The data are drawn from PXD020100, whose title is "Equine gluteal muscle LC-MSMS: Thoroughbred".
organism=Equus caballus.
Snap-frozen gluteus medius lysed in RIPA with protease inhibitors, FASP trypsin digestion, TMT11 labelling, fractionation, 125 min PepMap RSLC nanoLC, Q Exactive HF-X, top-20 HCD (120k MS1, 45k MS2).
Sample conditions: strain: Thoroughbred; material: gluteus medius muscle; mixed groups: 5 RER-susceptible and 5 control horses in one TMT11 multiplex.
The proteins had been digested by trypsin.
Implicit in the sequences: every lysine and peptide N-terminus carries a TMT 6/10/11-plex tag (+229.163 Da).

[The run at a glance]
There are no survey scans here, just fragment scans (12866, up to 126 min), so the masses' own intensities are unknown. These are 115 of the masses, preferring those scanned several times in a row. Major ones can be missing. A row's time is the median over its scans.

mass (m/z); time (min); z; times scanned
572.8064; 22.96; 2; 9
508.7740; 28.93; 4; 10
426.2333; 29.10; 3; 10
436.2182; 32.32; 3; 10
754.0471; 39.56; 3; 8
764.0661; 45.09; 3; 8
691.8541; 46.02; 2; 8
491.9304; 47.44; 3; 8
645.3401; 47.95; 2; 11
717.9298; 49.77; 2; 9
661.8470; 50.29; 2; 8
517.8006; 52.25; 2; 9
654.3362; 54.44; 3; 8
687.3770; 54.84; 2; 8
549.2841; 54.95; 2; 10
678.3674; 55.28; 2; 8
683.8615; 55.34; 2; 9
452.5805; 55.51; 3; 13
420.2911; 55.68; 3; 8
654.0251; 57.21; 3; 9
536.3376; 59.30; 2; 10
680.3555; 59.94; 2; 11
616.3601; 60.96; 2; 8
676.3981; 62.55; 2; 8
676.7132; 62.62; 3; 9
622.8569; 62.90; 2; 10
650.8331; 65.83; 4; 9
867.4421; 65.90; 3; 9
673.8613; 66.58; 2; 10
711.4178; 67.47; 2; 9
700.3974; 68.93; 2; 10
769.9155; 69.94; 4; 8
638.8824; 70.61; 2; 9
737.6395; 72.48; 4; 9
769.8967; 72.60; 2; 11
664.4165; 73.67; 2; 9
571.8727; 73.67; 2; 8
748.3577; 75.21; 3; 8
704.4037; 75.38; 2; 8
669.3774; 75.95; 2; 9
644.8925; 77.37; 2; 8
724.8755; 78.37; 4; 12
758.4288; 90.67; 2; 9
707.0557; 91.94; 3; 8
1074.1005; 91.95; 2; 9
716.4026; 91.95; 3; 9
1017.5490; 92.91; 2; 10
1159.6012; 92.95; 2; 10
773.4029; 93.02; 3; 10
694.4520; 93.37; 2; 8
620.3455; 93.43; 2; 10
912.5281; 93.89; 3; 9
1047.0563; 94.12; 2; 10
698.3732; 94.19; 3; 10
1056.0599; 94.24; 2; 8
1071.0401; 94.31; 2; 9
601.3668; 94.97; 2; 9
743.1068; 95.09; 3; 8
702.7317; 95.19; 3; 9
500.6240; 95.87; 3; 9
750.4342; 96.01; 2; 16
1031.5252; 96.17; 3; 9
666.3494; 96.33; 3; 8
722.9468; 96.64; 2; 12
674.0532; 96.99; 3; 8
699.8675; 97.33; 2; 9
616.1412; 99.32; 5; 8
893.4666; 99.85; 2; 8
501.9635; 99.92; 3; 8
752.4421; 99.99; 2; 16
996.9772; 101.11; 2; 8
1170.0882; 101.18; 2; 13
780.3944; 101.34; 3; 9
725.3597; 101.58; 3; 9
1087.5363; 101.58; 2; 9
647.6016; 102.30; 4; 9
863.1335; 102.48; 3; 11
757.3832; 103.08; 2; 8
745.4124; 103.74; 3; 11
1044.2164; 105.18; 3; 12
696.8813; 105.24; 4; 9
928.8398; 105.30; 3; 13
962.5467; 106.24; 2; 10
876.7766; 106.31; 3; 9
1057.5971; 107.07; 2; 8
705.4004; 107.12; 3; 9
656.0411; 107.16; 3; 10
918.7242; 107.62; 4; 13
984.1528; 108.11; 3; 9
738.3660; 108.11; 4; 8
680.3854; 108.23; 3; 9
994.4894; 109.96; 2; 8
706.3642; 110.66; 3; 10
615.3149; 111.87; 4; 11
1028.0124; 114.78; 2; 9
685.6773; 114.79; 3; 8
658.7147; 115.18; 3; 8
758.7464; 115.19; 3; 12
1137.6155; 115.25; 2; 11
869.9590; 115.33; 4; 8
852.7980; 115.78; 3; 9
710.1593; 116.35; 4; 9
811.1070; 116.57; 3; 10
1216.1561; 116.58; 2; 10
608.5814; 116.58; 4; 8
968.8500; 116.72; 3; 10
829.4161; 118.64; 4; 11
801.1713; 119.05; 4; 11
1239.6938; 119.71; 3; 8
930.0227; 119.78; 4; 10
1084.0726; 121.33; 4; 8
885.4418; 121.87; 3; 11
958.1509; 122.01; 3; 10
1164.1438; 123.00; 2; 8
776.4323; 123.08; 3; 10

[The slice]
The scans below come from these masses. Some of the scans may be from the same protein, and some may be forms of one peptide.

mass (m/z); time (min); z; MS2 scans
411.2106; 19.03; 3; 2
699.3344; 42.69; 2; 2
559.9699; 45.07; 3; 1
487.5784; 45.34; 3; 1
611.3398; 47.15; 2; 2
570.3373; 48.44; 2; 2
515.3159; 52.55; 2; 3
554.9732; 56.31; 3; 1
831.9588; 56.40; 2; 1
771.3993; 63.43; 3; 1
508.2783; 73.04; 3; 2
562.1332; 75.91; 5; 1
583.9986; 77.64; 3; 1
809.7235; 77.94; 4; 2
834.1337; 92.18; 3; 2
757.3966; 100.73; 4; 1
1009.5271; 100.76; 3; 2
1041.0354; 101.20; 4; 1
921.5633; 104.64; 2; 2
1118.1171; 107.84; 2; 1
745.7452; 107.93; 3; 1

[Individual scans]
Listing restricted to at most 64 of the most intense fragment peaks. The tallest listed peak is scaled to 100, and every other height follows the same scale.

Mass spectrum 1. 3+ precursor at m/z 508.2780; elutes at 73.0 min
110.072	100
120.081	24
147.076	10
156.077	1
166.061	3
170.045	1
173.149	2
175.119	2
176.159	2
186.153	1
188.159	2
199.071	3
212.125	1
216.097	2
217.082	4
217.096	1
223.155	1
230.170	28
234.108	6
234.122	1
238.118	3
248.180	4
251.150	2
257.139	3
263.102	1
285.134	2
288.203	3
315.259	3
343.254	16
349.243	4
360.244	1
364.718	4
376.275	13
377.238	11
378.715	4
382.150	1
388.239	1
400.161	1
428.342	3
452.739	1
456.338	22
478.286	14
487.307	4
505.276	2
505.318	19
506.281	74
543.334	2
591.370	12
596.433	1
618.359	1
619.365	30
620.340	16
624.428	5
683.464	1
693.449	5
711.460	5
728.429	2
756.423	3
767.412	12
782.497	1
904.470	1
Proposed peptides:
* FEIHFDEK, near certain, 99%
Interpreted peaks: imm(H) (110.07); b2+ (506.28); b3+ (619.37); whole tag (230.17); imm(F) (120.08); y2+ (505.32); y3+ (620.34); a2+ (478.29); y1+ (376.28); y4+ (767.41); a3+ (591.37); b1+ (377.24); a1+ (349.24); y2-H2O+ (487.31); b4++ (378.72); int HF-CO (257.14); b4+ (756.42); int HF (285.13); int IH (251.15); a4+ (728.43); y5++ (452.74); int FD (263.10); int HFD (400.16); y5+ (904.47); int IH-CO (223.16)

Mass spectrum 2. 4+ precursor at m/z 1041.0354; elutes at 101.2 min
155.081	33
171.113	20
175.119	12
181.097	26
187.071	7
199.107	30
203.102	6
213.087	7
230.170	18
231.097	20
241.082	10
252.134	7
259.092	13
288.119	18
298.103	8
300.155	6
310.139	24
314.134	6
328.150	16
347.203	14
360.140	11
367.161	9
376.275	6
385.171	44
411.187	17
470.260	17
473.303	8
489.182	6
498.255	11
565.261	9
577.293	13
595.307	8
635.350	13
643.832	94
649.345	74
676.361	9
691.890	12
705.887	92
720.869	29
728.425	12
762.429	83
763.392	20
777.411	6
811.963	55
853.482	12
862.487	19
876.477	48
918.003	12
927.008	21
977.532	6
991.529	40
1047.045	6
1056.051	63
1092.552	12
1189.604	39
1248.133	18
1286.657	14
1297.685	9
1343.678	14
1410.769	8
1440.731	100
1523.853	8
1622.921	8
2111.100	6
Proposed peptides:
* SRPSAPWTGQIIVTEEEPTEGIIPGPPTDLSVTEATR, near certain, 99%
Interpreted peaks: y14+ (1440.73); y12++ (643.83); b11++ (705.89); b12++ (762.43); b10++ (649.35); b17++ (1056.05); b13++ (811.96); y8+ (876.48); int PTEG (385.17); b16++ (991.53); y11+ (1189.60); int PG (155.08); int PT (199.11); y14++ (720.87); int PT-H2O (181.10); int EPT-H2O (310.14); b15++ (927.01); y7+ (763.39); int GI (171.11); int TE (231.10); b14++ (862.49); int TEG (288.12); b21++ (1248.13); whole tag (230.17); int PPTD (411.19); int EPT (328.15); y3+ (347.20); y13+ (1343.68); y12+ (1286.66); y5+ (577.29); int EE (259.09); b14-H2O++ (853.48); y1+ (175.12); y10+ (1092.55); b15-H2O++ (918.00); b5+ (728.43); int TEE (360.14); int PTEGI (498.26); int EE-H2O (241.08); b10+ (1297.69); y6+ (676.36); int PGPPTD (565.26); b13+ (1622.92); y11++ (595.31); b12+ (1523.85); b11+ (1410.77); b2+ (473.30); int EG (187.07); int TE-H2O (213.09); int PGP (252.13); y15++ (777.41); int PTD (314.13); b17-H2O++ (1047.05); int TE-CO (203.10); int TEEE (489.18); int EGI (300.16); b17+ (2111.10)

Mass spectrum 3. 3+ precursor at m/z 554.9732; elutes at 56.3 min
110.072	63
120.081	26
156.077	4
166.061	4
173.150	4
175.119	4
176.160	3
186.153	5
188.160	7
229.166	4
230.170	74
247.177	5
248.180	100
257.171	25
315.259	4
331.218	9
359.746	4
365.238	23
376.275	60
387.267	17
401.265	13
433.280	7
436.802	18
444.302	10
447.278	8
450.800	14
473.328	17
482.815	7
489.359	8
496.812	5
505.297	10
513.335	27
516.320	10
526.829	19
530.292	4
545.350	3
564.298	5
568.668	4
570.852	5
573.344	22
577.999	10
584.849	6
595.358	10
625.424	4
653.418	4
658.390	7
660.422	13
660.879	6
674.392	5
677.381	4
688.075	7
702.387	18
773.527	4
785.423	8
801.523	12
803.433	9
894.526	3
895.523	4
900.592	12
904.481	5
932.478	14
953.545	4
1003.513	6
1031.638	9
Proposed peptides:
* TLEETEAFHK, near certain, 99%
Interpreted peaks: whole tag (230.17); imm(H) (110.07); y1+ (376.28); y2+ (513.34); imm(F) (120.08); y2++ (257.17); b3+ (573.34); b4+ (702.39); b6+ (932.48); b2+ (444.30); b5+ (803.43); b1+ (331.22); b5-H2O+ (785.42); b7+ (1003.51); a6+ (904.48); a4+ (674.39); a3+ (545.35)

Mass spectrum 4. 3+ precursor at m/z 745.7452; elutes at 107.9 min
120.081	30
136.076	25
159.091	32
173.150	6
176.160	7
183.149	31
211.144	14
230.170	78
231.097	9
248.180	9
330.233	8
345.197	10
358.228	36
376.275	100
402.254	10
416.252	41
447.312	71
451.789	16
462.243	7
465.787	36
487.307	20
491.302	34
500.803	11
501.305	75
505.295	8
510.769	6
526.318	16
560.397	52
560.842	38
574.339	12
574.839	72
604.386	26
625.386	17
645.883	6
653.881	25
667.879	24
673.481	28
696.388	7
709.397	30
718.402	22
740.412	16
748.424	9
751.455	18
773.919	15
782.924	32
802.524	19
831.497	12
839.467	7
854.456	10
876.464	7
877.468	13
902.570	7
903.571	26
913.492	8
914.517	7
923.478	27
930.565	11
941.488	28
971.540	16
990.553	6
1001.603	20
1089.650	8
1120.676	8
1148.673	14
Proposed peptides:
* QPAVDGGSPILGYFIDK, near certain, 99%
Interpreted peaks: y1+ (376.28); whole tag (230.17); b1+ (358.23); y2+ (491.30); imm(F) (120.08); b8+ (941.49); b8-H2O+ (923.48); y3+ (604.39); imm(Y) (136.08); y4+ (751.46); b4+ (625.39); y6+ (971.54); b5+ (740.41); b3+ (526.32); b7+ (854.46); y12++ (748.42); a8+ (913.49); a1+ (330.23); y5+ (914.52)
Likely co-fragmented peptide: DKEVAFWTELLAK/3 at m/z 746.44, with y2+ (447.31); y3+ (560.40); y4+ (673.48); y5+ (802.52); b3+ (831.50); y6+ (903.57); b4+ (930.57); b5+ (1001.60); y7+ (1089.65); b6+ (1148.67)

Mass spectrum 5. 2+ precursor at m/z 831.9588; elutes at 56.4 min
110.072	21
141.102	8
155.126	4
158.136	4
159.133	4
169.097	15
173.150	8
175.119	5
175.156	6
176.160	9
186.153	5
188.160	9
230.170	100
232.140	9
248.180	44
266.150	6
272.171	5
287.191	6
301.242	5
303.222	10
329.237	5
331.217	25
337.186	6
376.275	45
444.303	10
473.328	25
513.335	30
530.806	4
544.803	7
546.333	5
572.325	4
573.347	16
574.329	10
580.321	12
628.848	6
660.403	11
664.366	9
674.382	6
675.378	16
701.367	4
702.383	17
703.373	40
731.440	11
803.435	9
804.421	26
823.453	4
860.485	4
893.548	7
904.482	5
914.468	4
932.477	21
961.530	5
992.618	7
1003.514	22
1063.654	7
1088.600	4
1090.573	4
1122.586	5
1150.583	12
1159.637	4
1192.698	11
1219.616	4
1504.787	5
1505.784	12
The same neutral mass as scan 3, at another charge and at about the same time. Shared peaks include scan 3's b2+, b3+, b4+, b5+, b6+, b7+, y1+ and y2+.
Proposed peptides:
* TLEETEAFHK, near certain, 99%
Interpreted peaks: whole tag (230.17); y1+ (376.28); y2+ (513.34); b1+ (331.22); b7+ (1003.51); b6+ (932.48); imm(H) (110.07); b4+ (702.38); b3+ (573.35); b8+ (1150.58); y3+ (660.40); y4+ (731.44); b2+ (444.30); a1+ (303.22); b5+ (803.44); y6+ (961.53); a6+ (904.48); a8+ (1122.59); y7+ (1090.57); precursor-NH3++ (823.45); b6-H2O+ (914.47); y8+ (1219.62); y5+ (860.49)

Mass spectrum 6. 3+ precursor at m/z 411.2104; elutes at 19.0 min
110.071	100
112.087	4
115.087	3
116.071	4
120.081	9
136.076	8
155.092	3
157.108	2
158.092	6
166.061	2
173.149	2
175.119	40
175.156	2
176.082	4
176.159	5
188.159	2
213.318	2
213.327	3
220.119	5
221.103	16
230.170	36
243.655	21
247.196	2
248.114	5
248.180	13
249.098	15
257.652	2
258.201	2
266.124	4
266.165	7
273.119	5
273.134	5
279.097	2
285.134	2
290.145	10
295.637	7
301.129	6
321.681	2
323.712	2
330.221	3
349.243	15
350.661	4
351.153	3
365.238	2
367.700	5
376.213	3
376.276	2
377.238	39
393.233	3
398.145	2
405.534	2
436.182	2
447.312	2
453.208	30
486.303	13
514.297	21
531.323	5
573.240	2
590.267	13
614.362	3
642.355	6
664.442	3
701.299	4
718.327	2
Proposed peptides:
* FHQHYDR, near certain, 99%
Interpreted peaks: imm(H) (110.07); y1+ (175.12); b1+ (377.24); whole tag (230.17); y3+ (453.21); b2+ (514.30); a1+ (349.24); y4+ (590.27); a2+ (486.30); y2+ (290.15); imm(F) (120.08); imm(Y) (136.08); y4++ (295.64); int HY (301.13); b3+ (642.36); y1-NH3+ (158.09); int HY-CO (273.13); y2-NH3+ (273.12); y5-NH3+ (701.30); int HQ (266.12); y5-H2O++ (350.66); imm(R-NH3) (112.09); y5-NH3++ (351.15); a3+ (614.36); b2++ (257.65); y5+ (718.33); int YD (279.10); y3-NH3+ (436.18); y4-NH3+ (573.24); b3++ (321.68); precursor-NH3+++ (405.53); y1-H2O+ (157.11)

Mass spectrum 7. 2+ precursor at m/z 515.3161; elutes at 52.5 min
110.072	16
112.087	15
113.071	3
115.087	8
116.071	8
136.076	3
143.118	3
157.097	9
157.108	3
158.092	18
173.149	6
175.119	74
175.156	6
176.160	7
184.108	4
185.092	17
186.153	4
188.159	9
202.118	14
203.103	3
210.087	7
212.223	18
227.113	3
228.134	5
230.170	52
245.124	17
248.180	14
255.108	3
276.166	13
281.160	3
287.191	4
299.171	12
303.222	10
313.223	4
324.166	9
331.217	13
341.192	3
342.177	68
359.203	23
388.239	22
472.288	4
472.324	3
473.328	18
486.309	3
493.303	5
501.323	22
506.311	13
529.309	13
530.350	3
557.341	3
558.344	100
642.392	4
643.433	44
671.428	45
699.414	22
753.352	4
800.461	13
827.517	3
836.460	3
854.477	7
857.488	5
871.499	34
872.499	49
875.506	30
Proposed peptides:
* TGIGLPSR, near certain, 99%
Interpreted peaks: b4+ (558.34); y1+ (175.12); y3-NH3+ (342.18); whole tag (230.17); b5+ (671.43); a5+ (643.43); y3+ (359.20); b2+ (388.24); y7+ (699.41); b3+ (501.32); y1-NH3+ (158.09); a3+ (473.33); int PS (185.09); y2-NH3+ (245.12); imm(R-NH3) (112.09); b1+ (331.22); precursor-H2O++ (506.31); y5+ (529.31); a1+ (303.22); int PS-CO (157.10); y4-NH3++ (228.13); y6+ (642.39); y4+ (472.29); y1-H2O+ (157.11); a4+ (530.35); y3-H2O+ (341.19)

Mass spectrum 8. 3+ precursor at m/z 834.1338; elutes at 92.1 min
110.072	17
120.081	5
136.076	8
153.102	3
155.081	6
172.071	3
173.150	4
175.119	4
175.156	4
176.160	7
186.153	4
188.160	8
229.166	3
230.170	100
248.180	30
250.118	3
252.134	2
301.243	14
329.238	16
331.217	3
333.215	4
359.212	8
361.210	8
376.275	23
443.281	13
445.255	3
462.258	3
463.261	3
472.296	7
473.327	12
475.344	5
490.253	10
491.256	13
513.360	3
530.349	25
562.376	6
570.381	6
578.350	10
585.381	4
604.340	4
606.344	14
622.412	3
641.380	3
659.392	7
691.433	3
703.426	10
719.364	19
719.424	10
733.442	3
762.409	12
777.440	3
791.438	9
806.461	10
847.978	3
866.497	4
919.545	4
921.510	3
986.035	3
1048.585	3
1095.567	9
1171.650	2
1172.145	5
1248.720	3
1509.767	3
Proposed peptides:
* VNYIFNDKEIFEGPK, near certain, 99%
Interpreted peaks: whole tag (230.17); y3+ (530.35); y1+ (376.28); b1+ (329.24); b3+ (606.34); a1+ (301.24); b2+ (443.28); y2+ (473.33); y8++ (703.43); y5+ (806.46); a3+ (578.35); b4+ (719.42); b7+ (1095.57); b9++ (791.44); imm(Y) (136.08); y4+ (659.39); imm(F) (120.08); y6+ (919.55); b5+ (866.50); a4+ (691.43); b11++ (921.51); b10++ (847.98); b12++ (986.04); y4-H2O+ (641.38); y7+ (1048.59)

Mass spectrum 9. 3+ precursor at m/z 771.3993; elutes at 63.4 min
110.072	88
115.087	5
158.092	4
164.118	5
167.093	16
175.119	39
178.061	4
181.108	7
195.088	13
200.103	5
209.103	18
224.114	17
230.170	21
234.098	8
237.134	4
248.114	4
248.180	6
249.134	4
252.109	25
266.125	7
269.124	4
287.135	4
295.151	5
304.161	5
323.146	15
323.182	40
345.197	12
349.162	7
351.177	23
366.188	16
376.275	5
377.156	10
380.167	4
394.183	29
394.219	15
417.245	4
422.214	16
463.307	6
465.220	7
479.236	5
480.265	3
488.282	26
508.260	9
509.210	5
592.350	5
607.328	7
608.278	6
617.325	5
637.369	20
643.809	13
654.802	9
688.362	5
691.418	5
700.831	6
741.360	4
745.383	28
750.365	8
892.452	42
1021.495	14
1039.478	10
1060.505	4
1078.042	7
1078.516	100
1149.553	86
Proposed peptides:
* DYVSTEDSPRLEVESK, very likely, 90%
Interpreted peaks: whole tag (230.17); y9++ (637.37); b1+ (345.20); b7+ (1039.48); b2+ (508.26); b3+ (607.33); y2+ (463.31); y1+ (376.28); y4+ (691.42); y3+ (592.35); a2+ (480.27)

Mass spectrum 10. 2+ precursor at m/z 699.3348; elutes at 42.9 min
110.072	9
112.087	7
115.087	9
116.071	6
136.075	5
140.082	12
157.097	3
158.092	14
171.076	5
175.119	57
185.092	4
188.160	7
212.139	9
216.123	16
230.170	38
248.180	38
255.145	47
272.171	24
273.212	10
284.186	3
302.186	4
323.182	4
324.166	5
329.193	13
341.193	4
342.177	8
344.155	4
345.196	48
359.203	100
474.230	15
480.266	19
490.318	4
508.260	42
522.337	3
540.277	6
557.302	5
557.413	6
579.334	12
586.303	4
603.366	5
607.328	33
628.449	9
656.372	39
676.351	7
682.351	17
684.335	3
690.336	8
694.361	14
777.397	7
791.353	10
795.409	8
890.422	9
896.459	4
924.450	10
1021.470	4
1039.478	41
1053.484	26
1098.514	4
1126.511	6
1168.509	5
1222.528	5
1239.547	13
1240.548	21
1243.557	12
Compared with scan 9, this peptide measures about 914.52 Da lighter. Shared peaks include that scan's b1+, b2+, b3+ and b7+.
Proposed peptides:
* DYVSTEDSPR, near certain, 99%
Interpreted peaks: y3+ (359.20); y1+ (175.12); b1+ (345.20); y2-NH3+ (255.15); b2+ (508.26); b7+ (1039.48); whole tag (230.17); b3+ (607.33); y9+ (1053.48); y2+ (272.17); a2+ (480.27); y4+ (474.23); b4+ (694.36); y1-NH3+ (158.09); a3+ (579.33); b6+ (924.45); y7+ (791.35); y8+ (890.42); b5+ (795.41); y3-NH3+ (342.18); precursor-H2O++ (690.34); b4-H2O+ (676.35); b5-H2O+ (777.40); imm(R-NH3) (112.09); b8+ (1126.51); imm(Y) (136.08); y3-H2O+ (341.19); a8+ (1098.51); b7-H2O+ (1021.47); int SP (185.09); a6+ (896.46); int SP-CO (157.10)

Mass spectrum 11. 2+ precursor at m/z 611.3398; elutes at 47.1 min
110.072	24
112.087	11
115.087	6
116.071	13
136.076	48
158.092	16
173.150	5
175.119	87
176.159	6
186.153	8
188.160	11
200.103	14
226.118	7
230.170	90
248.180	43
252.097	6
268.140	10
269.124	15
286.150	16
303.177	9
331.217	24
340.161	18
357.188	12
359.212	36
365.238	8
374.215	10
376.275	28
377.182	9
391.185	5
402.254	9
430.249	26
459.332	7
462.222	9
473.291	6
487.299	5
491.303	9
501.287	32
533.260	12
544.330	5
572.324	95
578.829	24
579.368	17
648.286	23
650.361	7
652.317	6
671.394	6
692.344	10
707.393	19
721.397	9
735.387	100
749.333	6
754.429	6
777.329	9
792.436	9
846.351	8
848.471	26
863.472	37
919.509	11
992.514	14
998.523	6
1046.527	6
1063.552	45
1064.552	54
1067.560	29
Proposed peptides:
* EAAAYIAQR, near certain, 99%
Interpreted peaks: b5+ (735.39); b4+ (572.32); whole tag (230.17); y1+ (175.12); imm(Y) (136.08); y8+ (863.47); b1+ (359.21); b3+ (501.29); b2+ (430.25); b6+ (848.47); a1+ (331.22); a5+ (707.39); y1-NH3+ (158.09); y2-NH3+ (286.15); int AQ (200.10); y3-NH3+ (357.19); b7+ (919.51); imm(R-NH3) (112.09); y3+ (374.22); y6+ (721.40); y7+ (792.44); y2+ (303.18); a2+ (402.25); int AAAY (377.18); y5+ (650.36); a3+ (473.29); y4+ (487.30); a4+ (544.33)

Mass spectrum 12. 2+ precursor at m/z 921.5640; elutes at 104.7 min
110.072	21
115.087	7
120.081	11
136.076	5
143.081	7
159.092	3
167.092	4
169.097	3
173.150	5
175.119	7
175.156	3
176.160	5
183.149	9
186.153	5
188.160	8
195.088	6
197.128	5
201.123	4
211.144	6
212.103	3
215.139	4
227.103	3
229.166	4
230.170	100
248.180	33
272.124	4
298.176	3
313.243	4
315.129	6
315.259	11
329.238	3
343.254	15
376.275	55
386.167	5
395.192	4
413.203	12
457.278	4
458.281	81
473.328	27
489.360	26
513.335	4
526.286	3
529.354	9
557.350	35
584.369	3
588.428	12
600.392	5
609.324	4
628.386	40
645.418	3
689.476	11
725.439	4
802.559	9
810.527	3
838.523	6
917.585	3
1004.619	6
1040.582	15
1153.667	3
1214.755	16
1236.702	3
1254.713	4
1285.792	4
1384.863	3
Proposed peptides:
* LDVAPISDITVIK, near certain, 99%
Interpreted peaks: whole tag (230.17); b2+ (458.28); y1+ (376.28); b4+ (628.39); b3+ (557.35); y2+ (489.36); y9+ (1214.76); b1+ (343.25); b8+ (1040.58); y3+ (588.43); int PISD (413.20); y4+ (689.48); a1+ (315.26); y5+ (802.56); a3+ (529.35); int PI-CO (183.15); b6+ (838.52); y7+ (1004.62); int PI (211.14); a4+ (600.39); int IT-H2O (197.13); y10+ (1285.79); int IT (215.14); int IS (201.12); b10+ (1254.71); b5+ (725.44); int PISDI (526.29); b10-H2O+ (1236.70); y6+ (917.59); int AP (169.10); int PIS (298.18); a6+ (810.53); y11+ (1384.86); b9+ (1153.67)

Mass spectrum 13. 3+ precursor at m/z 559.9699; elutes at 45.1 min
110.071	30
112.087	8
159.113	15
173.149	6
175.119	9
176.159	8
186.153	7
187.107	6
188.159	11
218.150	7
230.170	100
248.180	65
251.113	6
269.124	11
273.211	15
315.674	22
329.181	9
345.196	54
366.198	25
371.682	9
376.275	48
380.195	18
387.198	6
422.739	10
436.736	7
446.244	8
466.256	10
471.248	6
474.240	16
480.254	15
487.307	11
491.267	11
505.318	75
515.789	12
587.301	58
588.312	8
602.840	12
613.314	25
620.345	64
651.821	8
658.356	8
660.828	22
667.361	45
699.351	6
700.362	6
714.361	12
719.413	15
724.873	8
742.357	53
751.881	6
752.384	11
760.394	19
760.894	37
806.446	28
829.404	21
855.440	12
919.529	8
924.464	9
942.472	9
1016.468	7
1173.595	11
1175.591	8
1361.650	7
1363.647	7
Proposed peptides:
* DEREISVDEK, near certain, 99%
Interpreted peaks: whole tag (230.17); y2+ (505.32); y3+ (620.35); b8++ (587.30); b1+ (345.20); b4-NH3+ (742.36); y1+ (376.28); y9++ (667.36); y5+ (806.45); b3-NH3+ (613.31); b3++ (315.67); b4++ (380.20); b2+ (474.24); y4+ (719.41); int SV-CO (159.11); b6++ (480.25); y7-H2O++ (515.79); b5-NH3+ (855.44); y8++ (602.84); y2-H2O+ (487.31); b8+ (1173.60); b6-NH3+ (942.47); b4-NH3++ (371.68); a2+ (446.24); b9++ (651.82); imm(R-NH3) (112.09); y9-H2O++ (658.36); y6+ (919.53); b5++ (436.74); b6-H2O++ (471.25); int SV (187.11)

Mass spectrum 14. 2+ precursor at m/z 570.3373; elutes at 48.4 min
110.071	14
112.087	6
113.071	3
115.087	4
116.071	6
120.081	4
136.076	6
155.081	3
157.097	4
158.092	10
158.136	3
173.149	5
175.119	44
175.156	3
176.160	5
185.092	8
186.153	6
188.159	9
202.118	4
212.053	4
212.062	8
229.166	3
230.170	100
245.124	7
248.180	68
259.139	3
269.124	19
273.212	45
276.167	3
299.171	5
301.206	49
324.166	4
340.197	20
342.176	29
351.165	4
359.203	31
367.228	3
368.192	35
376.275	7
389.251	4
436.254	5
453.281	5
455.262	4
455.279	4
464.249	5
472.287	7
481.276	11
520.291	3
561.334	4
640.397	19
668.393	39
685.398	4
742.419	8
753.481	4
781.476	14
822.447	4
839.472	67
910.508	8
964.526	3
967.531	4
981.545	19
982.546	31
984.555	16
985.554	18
Proposed peptides:
* APGNVIPSR, near certain, 99%
Interpreted peaks: whole tag (230.17); y8+ (839.47); b1+ (301.21); a1+ (273.21); y1+ (175.12); b5+ (668.39); int PGNV (368.19); y3+ (359.20); y3-NH3+ (342.18); int PGN (269.12); a5+ (640.40); b6+ (781.48); int PGNVI (481.28); y1-NH3+ (158.09); int PS (185.09); y7+ (742.42); y4+ (472.29); y2-NH3+ (245.12); imm(R-NH3) (112.09); precursor-H2O++ (561.33); a6+ (753.48); y6+ (685.40); y4-NH3+ (455.26); b3+ (455.28); y8-NH3+ (822.45); int PS-CO (157.10); int PG (155.08)

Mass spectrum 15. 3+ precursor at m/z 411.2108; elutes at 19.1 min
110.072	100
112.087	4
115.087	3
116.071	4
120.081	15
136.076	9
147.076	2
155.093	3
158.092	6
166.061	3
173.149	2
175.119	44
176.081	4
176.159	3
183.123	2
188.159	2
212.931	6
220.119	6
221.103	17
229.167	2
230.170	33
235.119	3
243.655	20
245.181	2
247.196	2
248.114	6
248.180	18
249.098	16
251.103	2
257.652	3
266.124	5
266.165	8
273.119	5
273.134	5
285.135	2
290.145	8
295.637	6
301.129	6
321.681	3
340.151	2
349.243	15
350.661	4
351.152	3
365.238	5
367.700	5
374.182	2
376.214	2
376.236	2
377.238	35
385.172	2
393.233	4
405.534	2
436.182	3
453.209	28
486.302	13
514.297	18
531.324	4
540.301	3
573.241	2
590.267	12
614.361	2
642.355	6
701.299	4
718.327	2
The same precursor as scan 6 and at about the same time. Recurring here: scan 6's b3+, b3++, y1+, y2+, y3+, y4+, y4++ and y5+.
Proposed peptides:
* FHQHYDR, near certain, 99%
Interpreted peaks: imm(H) (110.07); y1+ (175.12); b1+ (377.24); whole tag (230.17); y3+ (453.21); b2+ (514.30); a1+ (349.24); imm(F) (120.08); a2+ (486.30); y4+ (590.27); imm(Y) (136.08); y2+ (290.15); y4++ (295.64); b3+ (642.36); y1-NH3+ (158.09); int HY (301.13); y2-NH3+ (273.12); int HQ (266.12); int HY-CO (273.13); y5-H2O++ (350.66); y5-NH3+ (701.30); imm(R-NH3) (112.09); y3-NH3+ (436.18); b2++ (257.65); b3++ (321.68); y5-NH3++ (351.15); y4-NH3+ (573.24); precursor-NH3+++ (405.53); y5+ (718.33); a3+ (614.36)

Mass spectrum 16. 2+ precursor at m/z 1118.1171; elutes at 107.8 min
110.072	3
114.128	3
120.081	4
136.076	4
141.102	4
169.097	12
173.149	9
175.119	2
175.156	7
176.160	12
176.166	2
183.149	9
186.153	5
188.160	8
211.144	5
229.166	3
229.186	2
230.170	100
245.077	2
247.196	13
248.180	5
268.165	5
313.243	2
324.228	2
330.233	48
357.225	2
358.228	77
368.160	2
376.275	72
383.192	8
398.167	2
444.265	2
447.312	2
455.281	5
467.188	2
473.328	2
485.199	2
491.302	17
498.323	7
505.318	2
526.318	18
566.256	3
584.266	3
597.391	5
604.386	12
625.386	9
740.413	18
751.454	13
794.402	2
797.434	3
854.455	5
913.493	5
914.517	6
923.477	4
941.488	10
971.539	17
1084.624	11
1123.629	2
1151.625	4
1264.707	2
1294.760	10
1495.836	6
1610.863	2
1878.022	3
The same neutral mass as scan 4, in a different charge state and at about the same time. Recurring here: scan 4's b7+, b8+, y1+, y2+, y3+, y4+, y5+ and y6+.
Proposed peptides:
* QPAVDGGSPILGYFIDK, near certain, 99%
Interpreted peaks: whole tag (230.17); b1+ (358.23); y1+ (376.28); a1+ (330.23); b5+ (740.41); b3+ (526.32); y6+ (971.54); y2+ (491.30); y4+ (751.45); y3+ (604.39); int PA (169.10); y7+ (1084.62); b8+ (941.49); y9+ (1294.76); int PI-CO (183.15); b4+ (625.39); int PAVD (383.19); a3+ (498.32); y5+ (914.52); y12+ (1495.84); b2+ (455.28); int PI (211.14); a8+ (913.49); int PAV (268.17); b7+ (854.46); a4+ (597.39); int PA-CO (141.10); b10+ (1151.63); imm(F) (120.08); imm(Y) (136.08); b8-H2O+ (923.48); y16+ (1878.02); b6+ (797.43); int PIL (324.23); int GYF (368.16); a10+ (1123.63); y13+ (1610.86); b11+ (1264.71)

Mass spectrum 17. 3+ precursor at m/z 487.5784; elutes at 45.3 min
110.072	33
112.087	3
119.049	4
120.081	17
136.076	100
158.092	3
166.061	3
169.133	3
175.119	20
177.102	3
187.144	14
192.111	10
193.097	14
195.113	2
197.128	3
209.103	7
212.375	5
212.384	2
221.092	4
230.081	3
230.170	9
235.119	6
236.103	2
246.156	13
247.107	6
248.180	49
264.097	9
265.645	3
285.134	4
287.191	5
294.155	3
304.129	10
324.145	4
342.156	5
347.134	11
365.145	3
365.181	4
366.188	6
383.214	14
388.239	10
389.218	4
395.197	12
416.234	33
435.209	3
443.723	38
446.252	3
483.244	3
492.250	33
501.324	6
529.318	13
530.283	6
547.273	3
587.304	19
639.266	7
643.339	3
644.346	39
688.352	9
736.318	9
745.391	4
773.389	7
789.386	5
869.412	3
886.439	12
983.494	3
Proposed peptides:
* GELDETGFHAR, near certain, 99%
Interpreted peaks: b4+ (644.35); imm(H) (110.07); b2+ (416.23); y1+ (175.12); y5+ (587.30); imm(F) (120.08); y3+ (383.21); y2+ (246.16); b3+ (529.32); y3++ (192.11); a2+ (388.24); y6+ (688.35); whole tag (230.17); b5+ (773.39); a3+ (501.32); y3-NH3+ (366.19); y4+ (530.28); int GFH (342.16); b1+ (287.19); a5+ (745.39); imm(R-NH3) (112.09); y5++ (294.16); y1-NH3+ (158.09); y4++ (265.65)

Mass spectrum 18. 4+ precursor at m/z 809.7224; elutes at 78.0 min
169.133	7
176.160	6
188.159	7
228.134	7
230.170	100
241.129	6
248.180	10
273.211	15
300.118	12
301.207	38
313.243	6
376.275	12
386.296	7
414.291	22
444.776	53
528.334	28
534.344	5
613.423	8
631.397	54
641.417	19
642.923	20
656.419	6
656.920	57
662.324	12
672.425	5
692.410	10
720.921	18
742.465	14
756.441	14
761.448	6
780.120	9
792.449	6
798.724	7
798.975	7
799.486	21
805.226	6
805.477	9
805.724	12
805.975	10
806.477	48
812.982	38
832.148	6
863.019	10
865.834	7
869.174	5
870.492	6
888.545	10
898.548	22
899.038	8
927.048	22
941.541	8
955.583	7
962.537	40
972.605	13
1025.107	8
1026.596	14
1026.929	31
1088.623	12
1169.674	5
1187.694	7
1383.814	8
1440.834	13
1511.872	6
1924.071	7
Proposed peptides:
* AINLTGVGKPSDLAGPVVAETRPGTK, near certain, 99%
Interpreted peaks: whole tag (230.17); b9++ (656.92); y4+ (631.40); y6++ (444.78); b12++ (806.48); y17++ (962.54); b1+ (301.21); y14++ (812.98); b3+ (528.33); b15++ (927.05); b7+ (898.55); b2+ (414.29); b6+ (799.49); b4+ (641.42); y12++ (720.92); a1+ (273.21); y13++ (756.44); b5+ (742.47); y12+ (1440.83); precursor-NH3++++ M+1 (805.72); int PSD (300.12); y8+ (1088.62); y1+ (376.28); b13++ (863.02); y11++ (692.41); precursor-NH3++++ M+2 (805.98); y6+ (888.55); y19+++ (780.12); precursor-NH3++++ (805.48); y24+++ (941.54); y11+ (1383.81); a4+ (613.42); b17++ (1025.11); a2+ (386.30); y9+ (1187.69); b8+ (955.58); y17+ (1924.07); y22+++ (865.83); int IN (228.13); y21+++ (832.15); y13+ (1511.87); y15++ (870.49); precursor-H2O++++ (805.23); y19++ (1169.67); b22+++ (869.17); y3+ (534.34)

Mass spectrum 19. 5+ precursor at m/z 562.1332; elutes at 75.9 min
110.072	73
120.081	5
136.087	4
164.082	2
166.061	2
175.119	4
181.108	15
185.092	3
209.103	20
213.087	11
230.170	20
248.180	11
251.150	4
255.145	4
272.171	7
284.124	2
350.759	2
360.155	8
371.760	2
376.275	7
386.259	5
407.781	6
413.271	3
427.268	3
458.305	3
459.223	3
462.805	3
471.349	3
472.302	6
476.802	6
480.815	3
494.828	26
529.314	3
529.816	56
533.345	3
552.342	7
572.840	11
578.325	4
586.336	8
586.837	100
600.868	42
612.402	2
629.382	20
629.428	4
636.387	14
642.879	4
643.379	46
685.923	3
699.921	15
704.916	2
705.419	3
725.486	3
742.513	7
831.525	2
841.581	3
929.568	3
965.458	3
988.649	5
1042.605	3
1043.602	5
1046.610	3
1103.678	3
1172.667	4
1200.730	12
Proposed peptides:
* KLNEDNLLHAPDFVIKPR, near certain, 99%
Interpreted peaks: b6++ (586.84); imm(H) (110.07); b5++ (529.82); b7++ (643.38); y8++ (600.87); y6++ (494.83); int HA (209.10); whole tag (230.17); b8++ (699.92); int HA-CO (181.11); y9++ (636.39); y8+ (1200.73); int PD (213.09); int PDF (360.16); y2+ (272.17); y7++ (552.34); y4+ (742.51); b4++ (472.30); b3++ (407.78); y6+ (988.65); imm(F) (120.08); y2-NH3+ (255.15); b6-NH3++ (578.33); y1+ (175.12); int LH (251.15); y3+ (629.43); b6+ (1172.67); y5+ (841.58); y7+ (1103.68); int PD-CO (185.09); int IK (471.35); int PDFVIK (929.57); y4-NH3+ (725.49); y10++ M+1 (705.42); int PDFV (459.22); int APD (284.12); y10++ (704.92); b2++ (350.76); y3-NH3+ (612.40); y4++ (371.76)

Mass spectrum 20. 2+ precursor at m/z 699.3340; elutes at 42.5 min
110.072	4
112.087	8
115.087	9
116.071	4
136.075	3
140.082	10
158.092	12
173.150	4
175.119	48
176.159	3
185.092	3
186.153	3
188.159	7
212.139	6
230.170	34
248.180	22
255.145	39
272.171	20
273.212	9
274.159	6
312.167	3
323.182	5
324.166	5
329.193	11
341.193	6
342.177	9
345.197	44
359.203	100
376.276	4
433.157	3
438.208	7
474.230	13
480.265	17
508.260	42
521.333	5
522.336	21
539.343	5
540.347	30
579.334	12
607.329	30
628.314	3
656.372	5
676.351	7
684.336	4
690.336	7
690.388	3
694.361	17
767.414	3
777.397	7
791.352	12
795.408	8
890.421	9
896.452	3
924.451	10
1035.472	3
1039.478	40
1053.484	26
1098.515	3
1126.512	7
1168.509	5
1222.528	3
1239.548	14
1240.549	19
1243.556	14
Same precursor as scan 10 and at about the same time. Shared peaks include scan 10's b8+, y1+, y2+, y3+, y4+, y7+, y8+ and y9+.
Proposed peptides:
* DYVSTEDSPR, near certain, 99%
Interpreted peaks: y3+ (359.20); y1+ (175.12); b1+ (345.20); b2+ (508.26); b7+ (1039.48); y2-NH3+ (255.15); whole tag (230.17); b3+ (607.33); y9+ (1053.48); y2+ (272.17); b4+ (694.36); a2+ (480.27); y4+ (474.23); y1-NH3+ (158.09); y7+ (791.35); a3+ (579.33); b6+ (924.45); y3-NH3+ (342.18); y8+ (890.42); b5+ (795.41); imm(R-NH3) (112.09); b8+ (1126.51); b4-H2O+ (676.35); b5-H2O+ (777.40); precursor-H2O++ (690.34); y3-H2O+ (341.19); imm(Y) (136.08); int SP (185.09); a5+ (767.41); a8+ (1098.52); int STED (433.16); y9-H2O+ (1035.47); a6+ (896.45)

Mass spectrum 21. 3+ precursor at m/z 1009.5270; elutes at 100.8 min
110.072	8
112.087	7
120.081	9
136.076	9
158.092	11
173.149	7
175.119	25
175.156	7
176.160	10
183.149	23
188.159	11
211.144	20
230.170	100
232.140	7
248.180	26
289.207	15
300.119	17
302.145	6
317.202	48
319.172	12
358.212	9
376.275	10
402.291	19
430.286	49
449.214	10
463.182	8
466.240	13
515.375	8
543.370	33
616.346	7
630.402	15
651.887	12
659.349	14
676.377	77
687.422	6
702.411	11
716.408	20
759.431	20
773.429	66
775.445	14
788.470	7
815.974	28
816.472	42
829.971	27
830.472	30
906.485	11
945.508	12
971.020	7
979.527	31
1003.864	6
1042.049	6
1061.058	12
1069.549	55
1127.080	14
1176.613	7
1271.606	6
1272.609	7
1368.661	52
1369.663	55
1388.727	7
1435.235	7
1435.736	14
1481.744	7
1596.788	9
Proposed peptides:
* SLLSGEEKENLPSDYMVPIFSGR, near certain, 99%
Interpreted peaks: whole tag (230.17); y6+ (676.38); b10++ (773.43); y9+ (1069.55); y12+ M+1 (1369.66); y12+ (1368.66); b2+ (430.29); b1+ (317.20); b6+ (816.47); b3+ (543.37); b14++ (979.53); b11++ M+1 (830.47); b11++ (829.97); y1+ (175.12); int LP-CO (183.15); int LP (211.14); b9++ (716.41); a2+ (402.29); int PSD (300.12); a1+ (289.21); b4+ (630.40); y7+ (775.45); y6-NH3+ (659.35); y4+ (466.24); y3+ (319.17); b7+ (945.51); b8++ (651.89); b15++ (1061.06); y1-NH3+ (158.09); y8+ (906.49); y4-NH3+ (449.21); int PIF (358.21); imm(Y) (136.08); imm(F) (120.08); a3+ (515.38); int PSDY (463.18); int EEK (616.35); b14-NH3++ (971.02); a6+ (788.47); y13+ (1481.74); y11+ M+1 (1272.61); y2+ (232.14); imm(R-NH3) (112.09); b5+ (687.42); y3-NH3+ (302.15); y11+ (1271.61); precursor-NH3+++ (1003.86)

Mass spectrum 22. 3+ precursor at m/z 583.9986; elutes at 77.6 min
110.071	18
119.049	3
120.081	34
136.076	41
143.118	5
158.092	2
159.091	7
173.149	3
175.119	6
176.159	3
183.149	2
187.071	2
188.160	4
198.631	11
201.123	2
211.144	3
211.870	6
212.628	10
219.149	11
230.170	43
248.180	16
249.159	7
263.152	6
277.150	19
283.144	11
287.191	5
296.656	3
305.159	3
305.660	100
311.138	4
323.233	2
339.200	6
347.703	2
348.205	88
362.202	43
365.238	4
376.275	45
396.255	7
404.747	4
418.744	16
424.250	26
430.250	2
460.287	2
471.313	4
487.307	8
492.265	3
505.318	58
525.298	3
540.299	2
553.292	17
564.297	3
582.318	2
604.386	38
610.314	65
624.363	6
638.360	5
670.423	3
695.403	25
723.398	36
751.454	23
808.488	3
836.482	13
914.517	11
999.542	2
Proposed peptides:
* GHEGILYFVEK, near certain, 99%
Interpreted peaks: b4++ (305.66); b4+ (610.31); y2+ (505.32); y1+ (376.28); b5++ (362.20); whole tag (230.17); imm(Y) (136.08); y3+ (604.39); b5+ (723.40); imm(F) (120.08); b2+ (424.25); a5+ (695.40); y4+ (751.45); b3++ (277.15); imm(H) (110.07); b3+ (553.29); b6++ (418.74); b6+ (836.48); y5+ (914.52); int YF-CO (283.14); b2++ (212.63); y2-H2O+ (487.31); a2+ (396.26); b1+ (287.19); int YF (311.14); a6+ (808.49); a3+ (525.30); b4-H2O++ (296.66); int EG (187.07); b7+ (999.54); a4+ (582.32)

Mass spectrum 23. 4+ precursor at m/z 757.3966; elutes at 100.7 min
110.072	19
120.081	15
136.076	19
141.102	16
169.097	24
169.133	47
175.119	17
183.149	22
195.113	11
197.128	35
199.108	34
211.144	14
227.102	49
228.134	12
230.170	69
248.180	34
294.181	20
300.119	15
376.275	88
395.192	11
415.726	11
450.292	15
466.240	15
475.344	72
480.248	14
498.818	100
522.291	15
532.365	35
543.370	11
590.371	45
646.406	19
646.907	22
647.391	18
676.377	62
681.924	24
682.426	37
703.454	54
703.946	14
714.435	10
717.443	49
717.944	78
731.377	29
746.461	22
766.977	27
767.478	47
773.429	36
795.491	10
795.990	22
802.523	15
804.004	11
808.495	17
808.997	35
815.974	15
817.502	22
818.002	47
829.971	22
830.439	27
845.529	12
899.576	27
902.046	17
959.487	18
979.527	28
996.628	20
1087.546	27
Same neutral mass as scan 21, in a different charge state and at about the same time. Shared peaks include that scan's b3+, b10++, b11++, b14++, y1+, y4+ and y6+.
Proposed peptides:
* SLLSGEEKENLPSDYMVPIFSGR, very likely, 90%
Interpreted peaks: whole tag (230.17); y6+ (676.38); b10++ (773.43); b14++ (979.53); b11++ (829.97); imm(Y) (136.08); y1+ (175.12); imm(F) (120.08); y4+ (466.24); b3+ (543.37)
Likely co-fragmented peptide: GVAGALRPLVQAAVTPAPEPPVLDVK/4 at m/z 756.70, with y1+ (376.28); y2+ (475.34); y3+ (590.37); y4+ (703.45); y5+ (802.52); y6+ (899.58); y7+ (996.63)

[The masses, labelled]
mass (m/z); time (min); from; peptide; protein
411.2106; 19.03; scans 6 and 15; FHQHYDR; MYOM1
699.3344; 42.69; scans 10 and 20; DYVSTEDSPR; MYOM1
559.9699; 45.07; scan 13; DEREISVDEK; MYOM1
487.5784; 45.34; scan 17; GELDETGFHAR; MYOM1
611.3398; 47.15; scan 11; EAAAYIAQR; MYOM1
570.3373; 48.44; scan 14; APGNVIPSR; MYOM1
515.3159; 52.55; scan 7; TGIGLPSR; MYOM1
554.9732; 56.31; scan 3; TLEETEAFHK; MYOM1
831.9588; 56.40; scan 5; TLEETEAFHK; MYOM1
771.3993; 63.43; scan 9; DYVSTEDSPRLEVESK; MYOM1
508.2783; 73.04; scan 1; FEIHFDEK; MYOM1
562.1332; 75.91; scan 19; KLNEDNLLHAPDFVIKPR; MYOM1
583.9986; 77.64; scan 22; GHEGILYFVEK; MYOM1
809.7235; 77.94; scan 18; AINLTGVGKPSDLAGPVVAETRPGTK; MYOM1
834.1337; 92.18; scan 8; VNYIFNDKEIFEGPK; MYOM1
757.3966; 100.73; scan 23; SLLSGEEKENLPSDYMVPIFSGR; MYOM1
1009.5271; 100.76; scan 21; SLLSGEEKENLPSDYMVPIFSGR; MYOM1
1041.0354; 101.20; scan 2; SRPSAPWTGQIIVTEEEPTEGIIPGPPTDLSVTEATR; MYOM1
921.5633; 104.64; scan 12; LDVAPISDITVIK; ETFA
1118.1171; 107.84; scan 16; QPAVDGGSPILGYFIDK; MYOM1
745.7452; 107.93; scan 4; QPAVDGGSPILGYFIDK; MYOM1

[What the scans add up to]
- Scans 1, 2, 3, 4, 5, 6, 7, 8, 9, 10, 11, 13, 14, 15, 16, 17, 18, 19, 20, 21, 22 and 23: 17 peptides of Myomesin-1 (MYOM1, A0A9L0SLX0). These scans cover residues 9-15, 125-147, 164-172, 266-293, 383-393, 412-419, 541-557, 599-606, 624-660, 674-684, 750-758, 1126-1151, 1183-1198, 1284-1298 and 1403-1412 of its 1693 residues.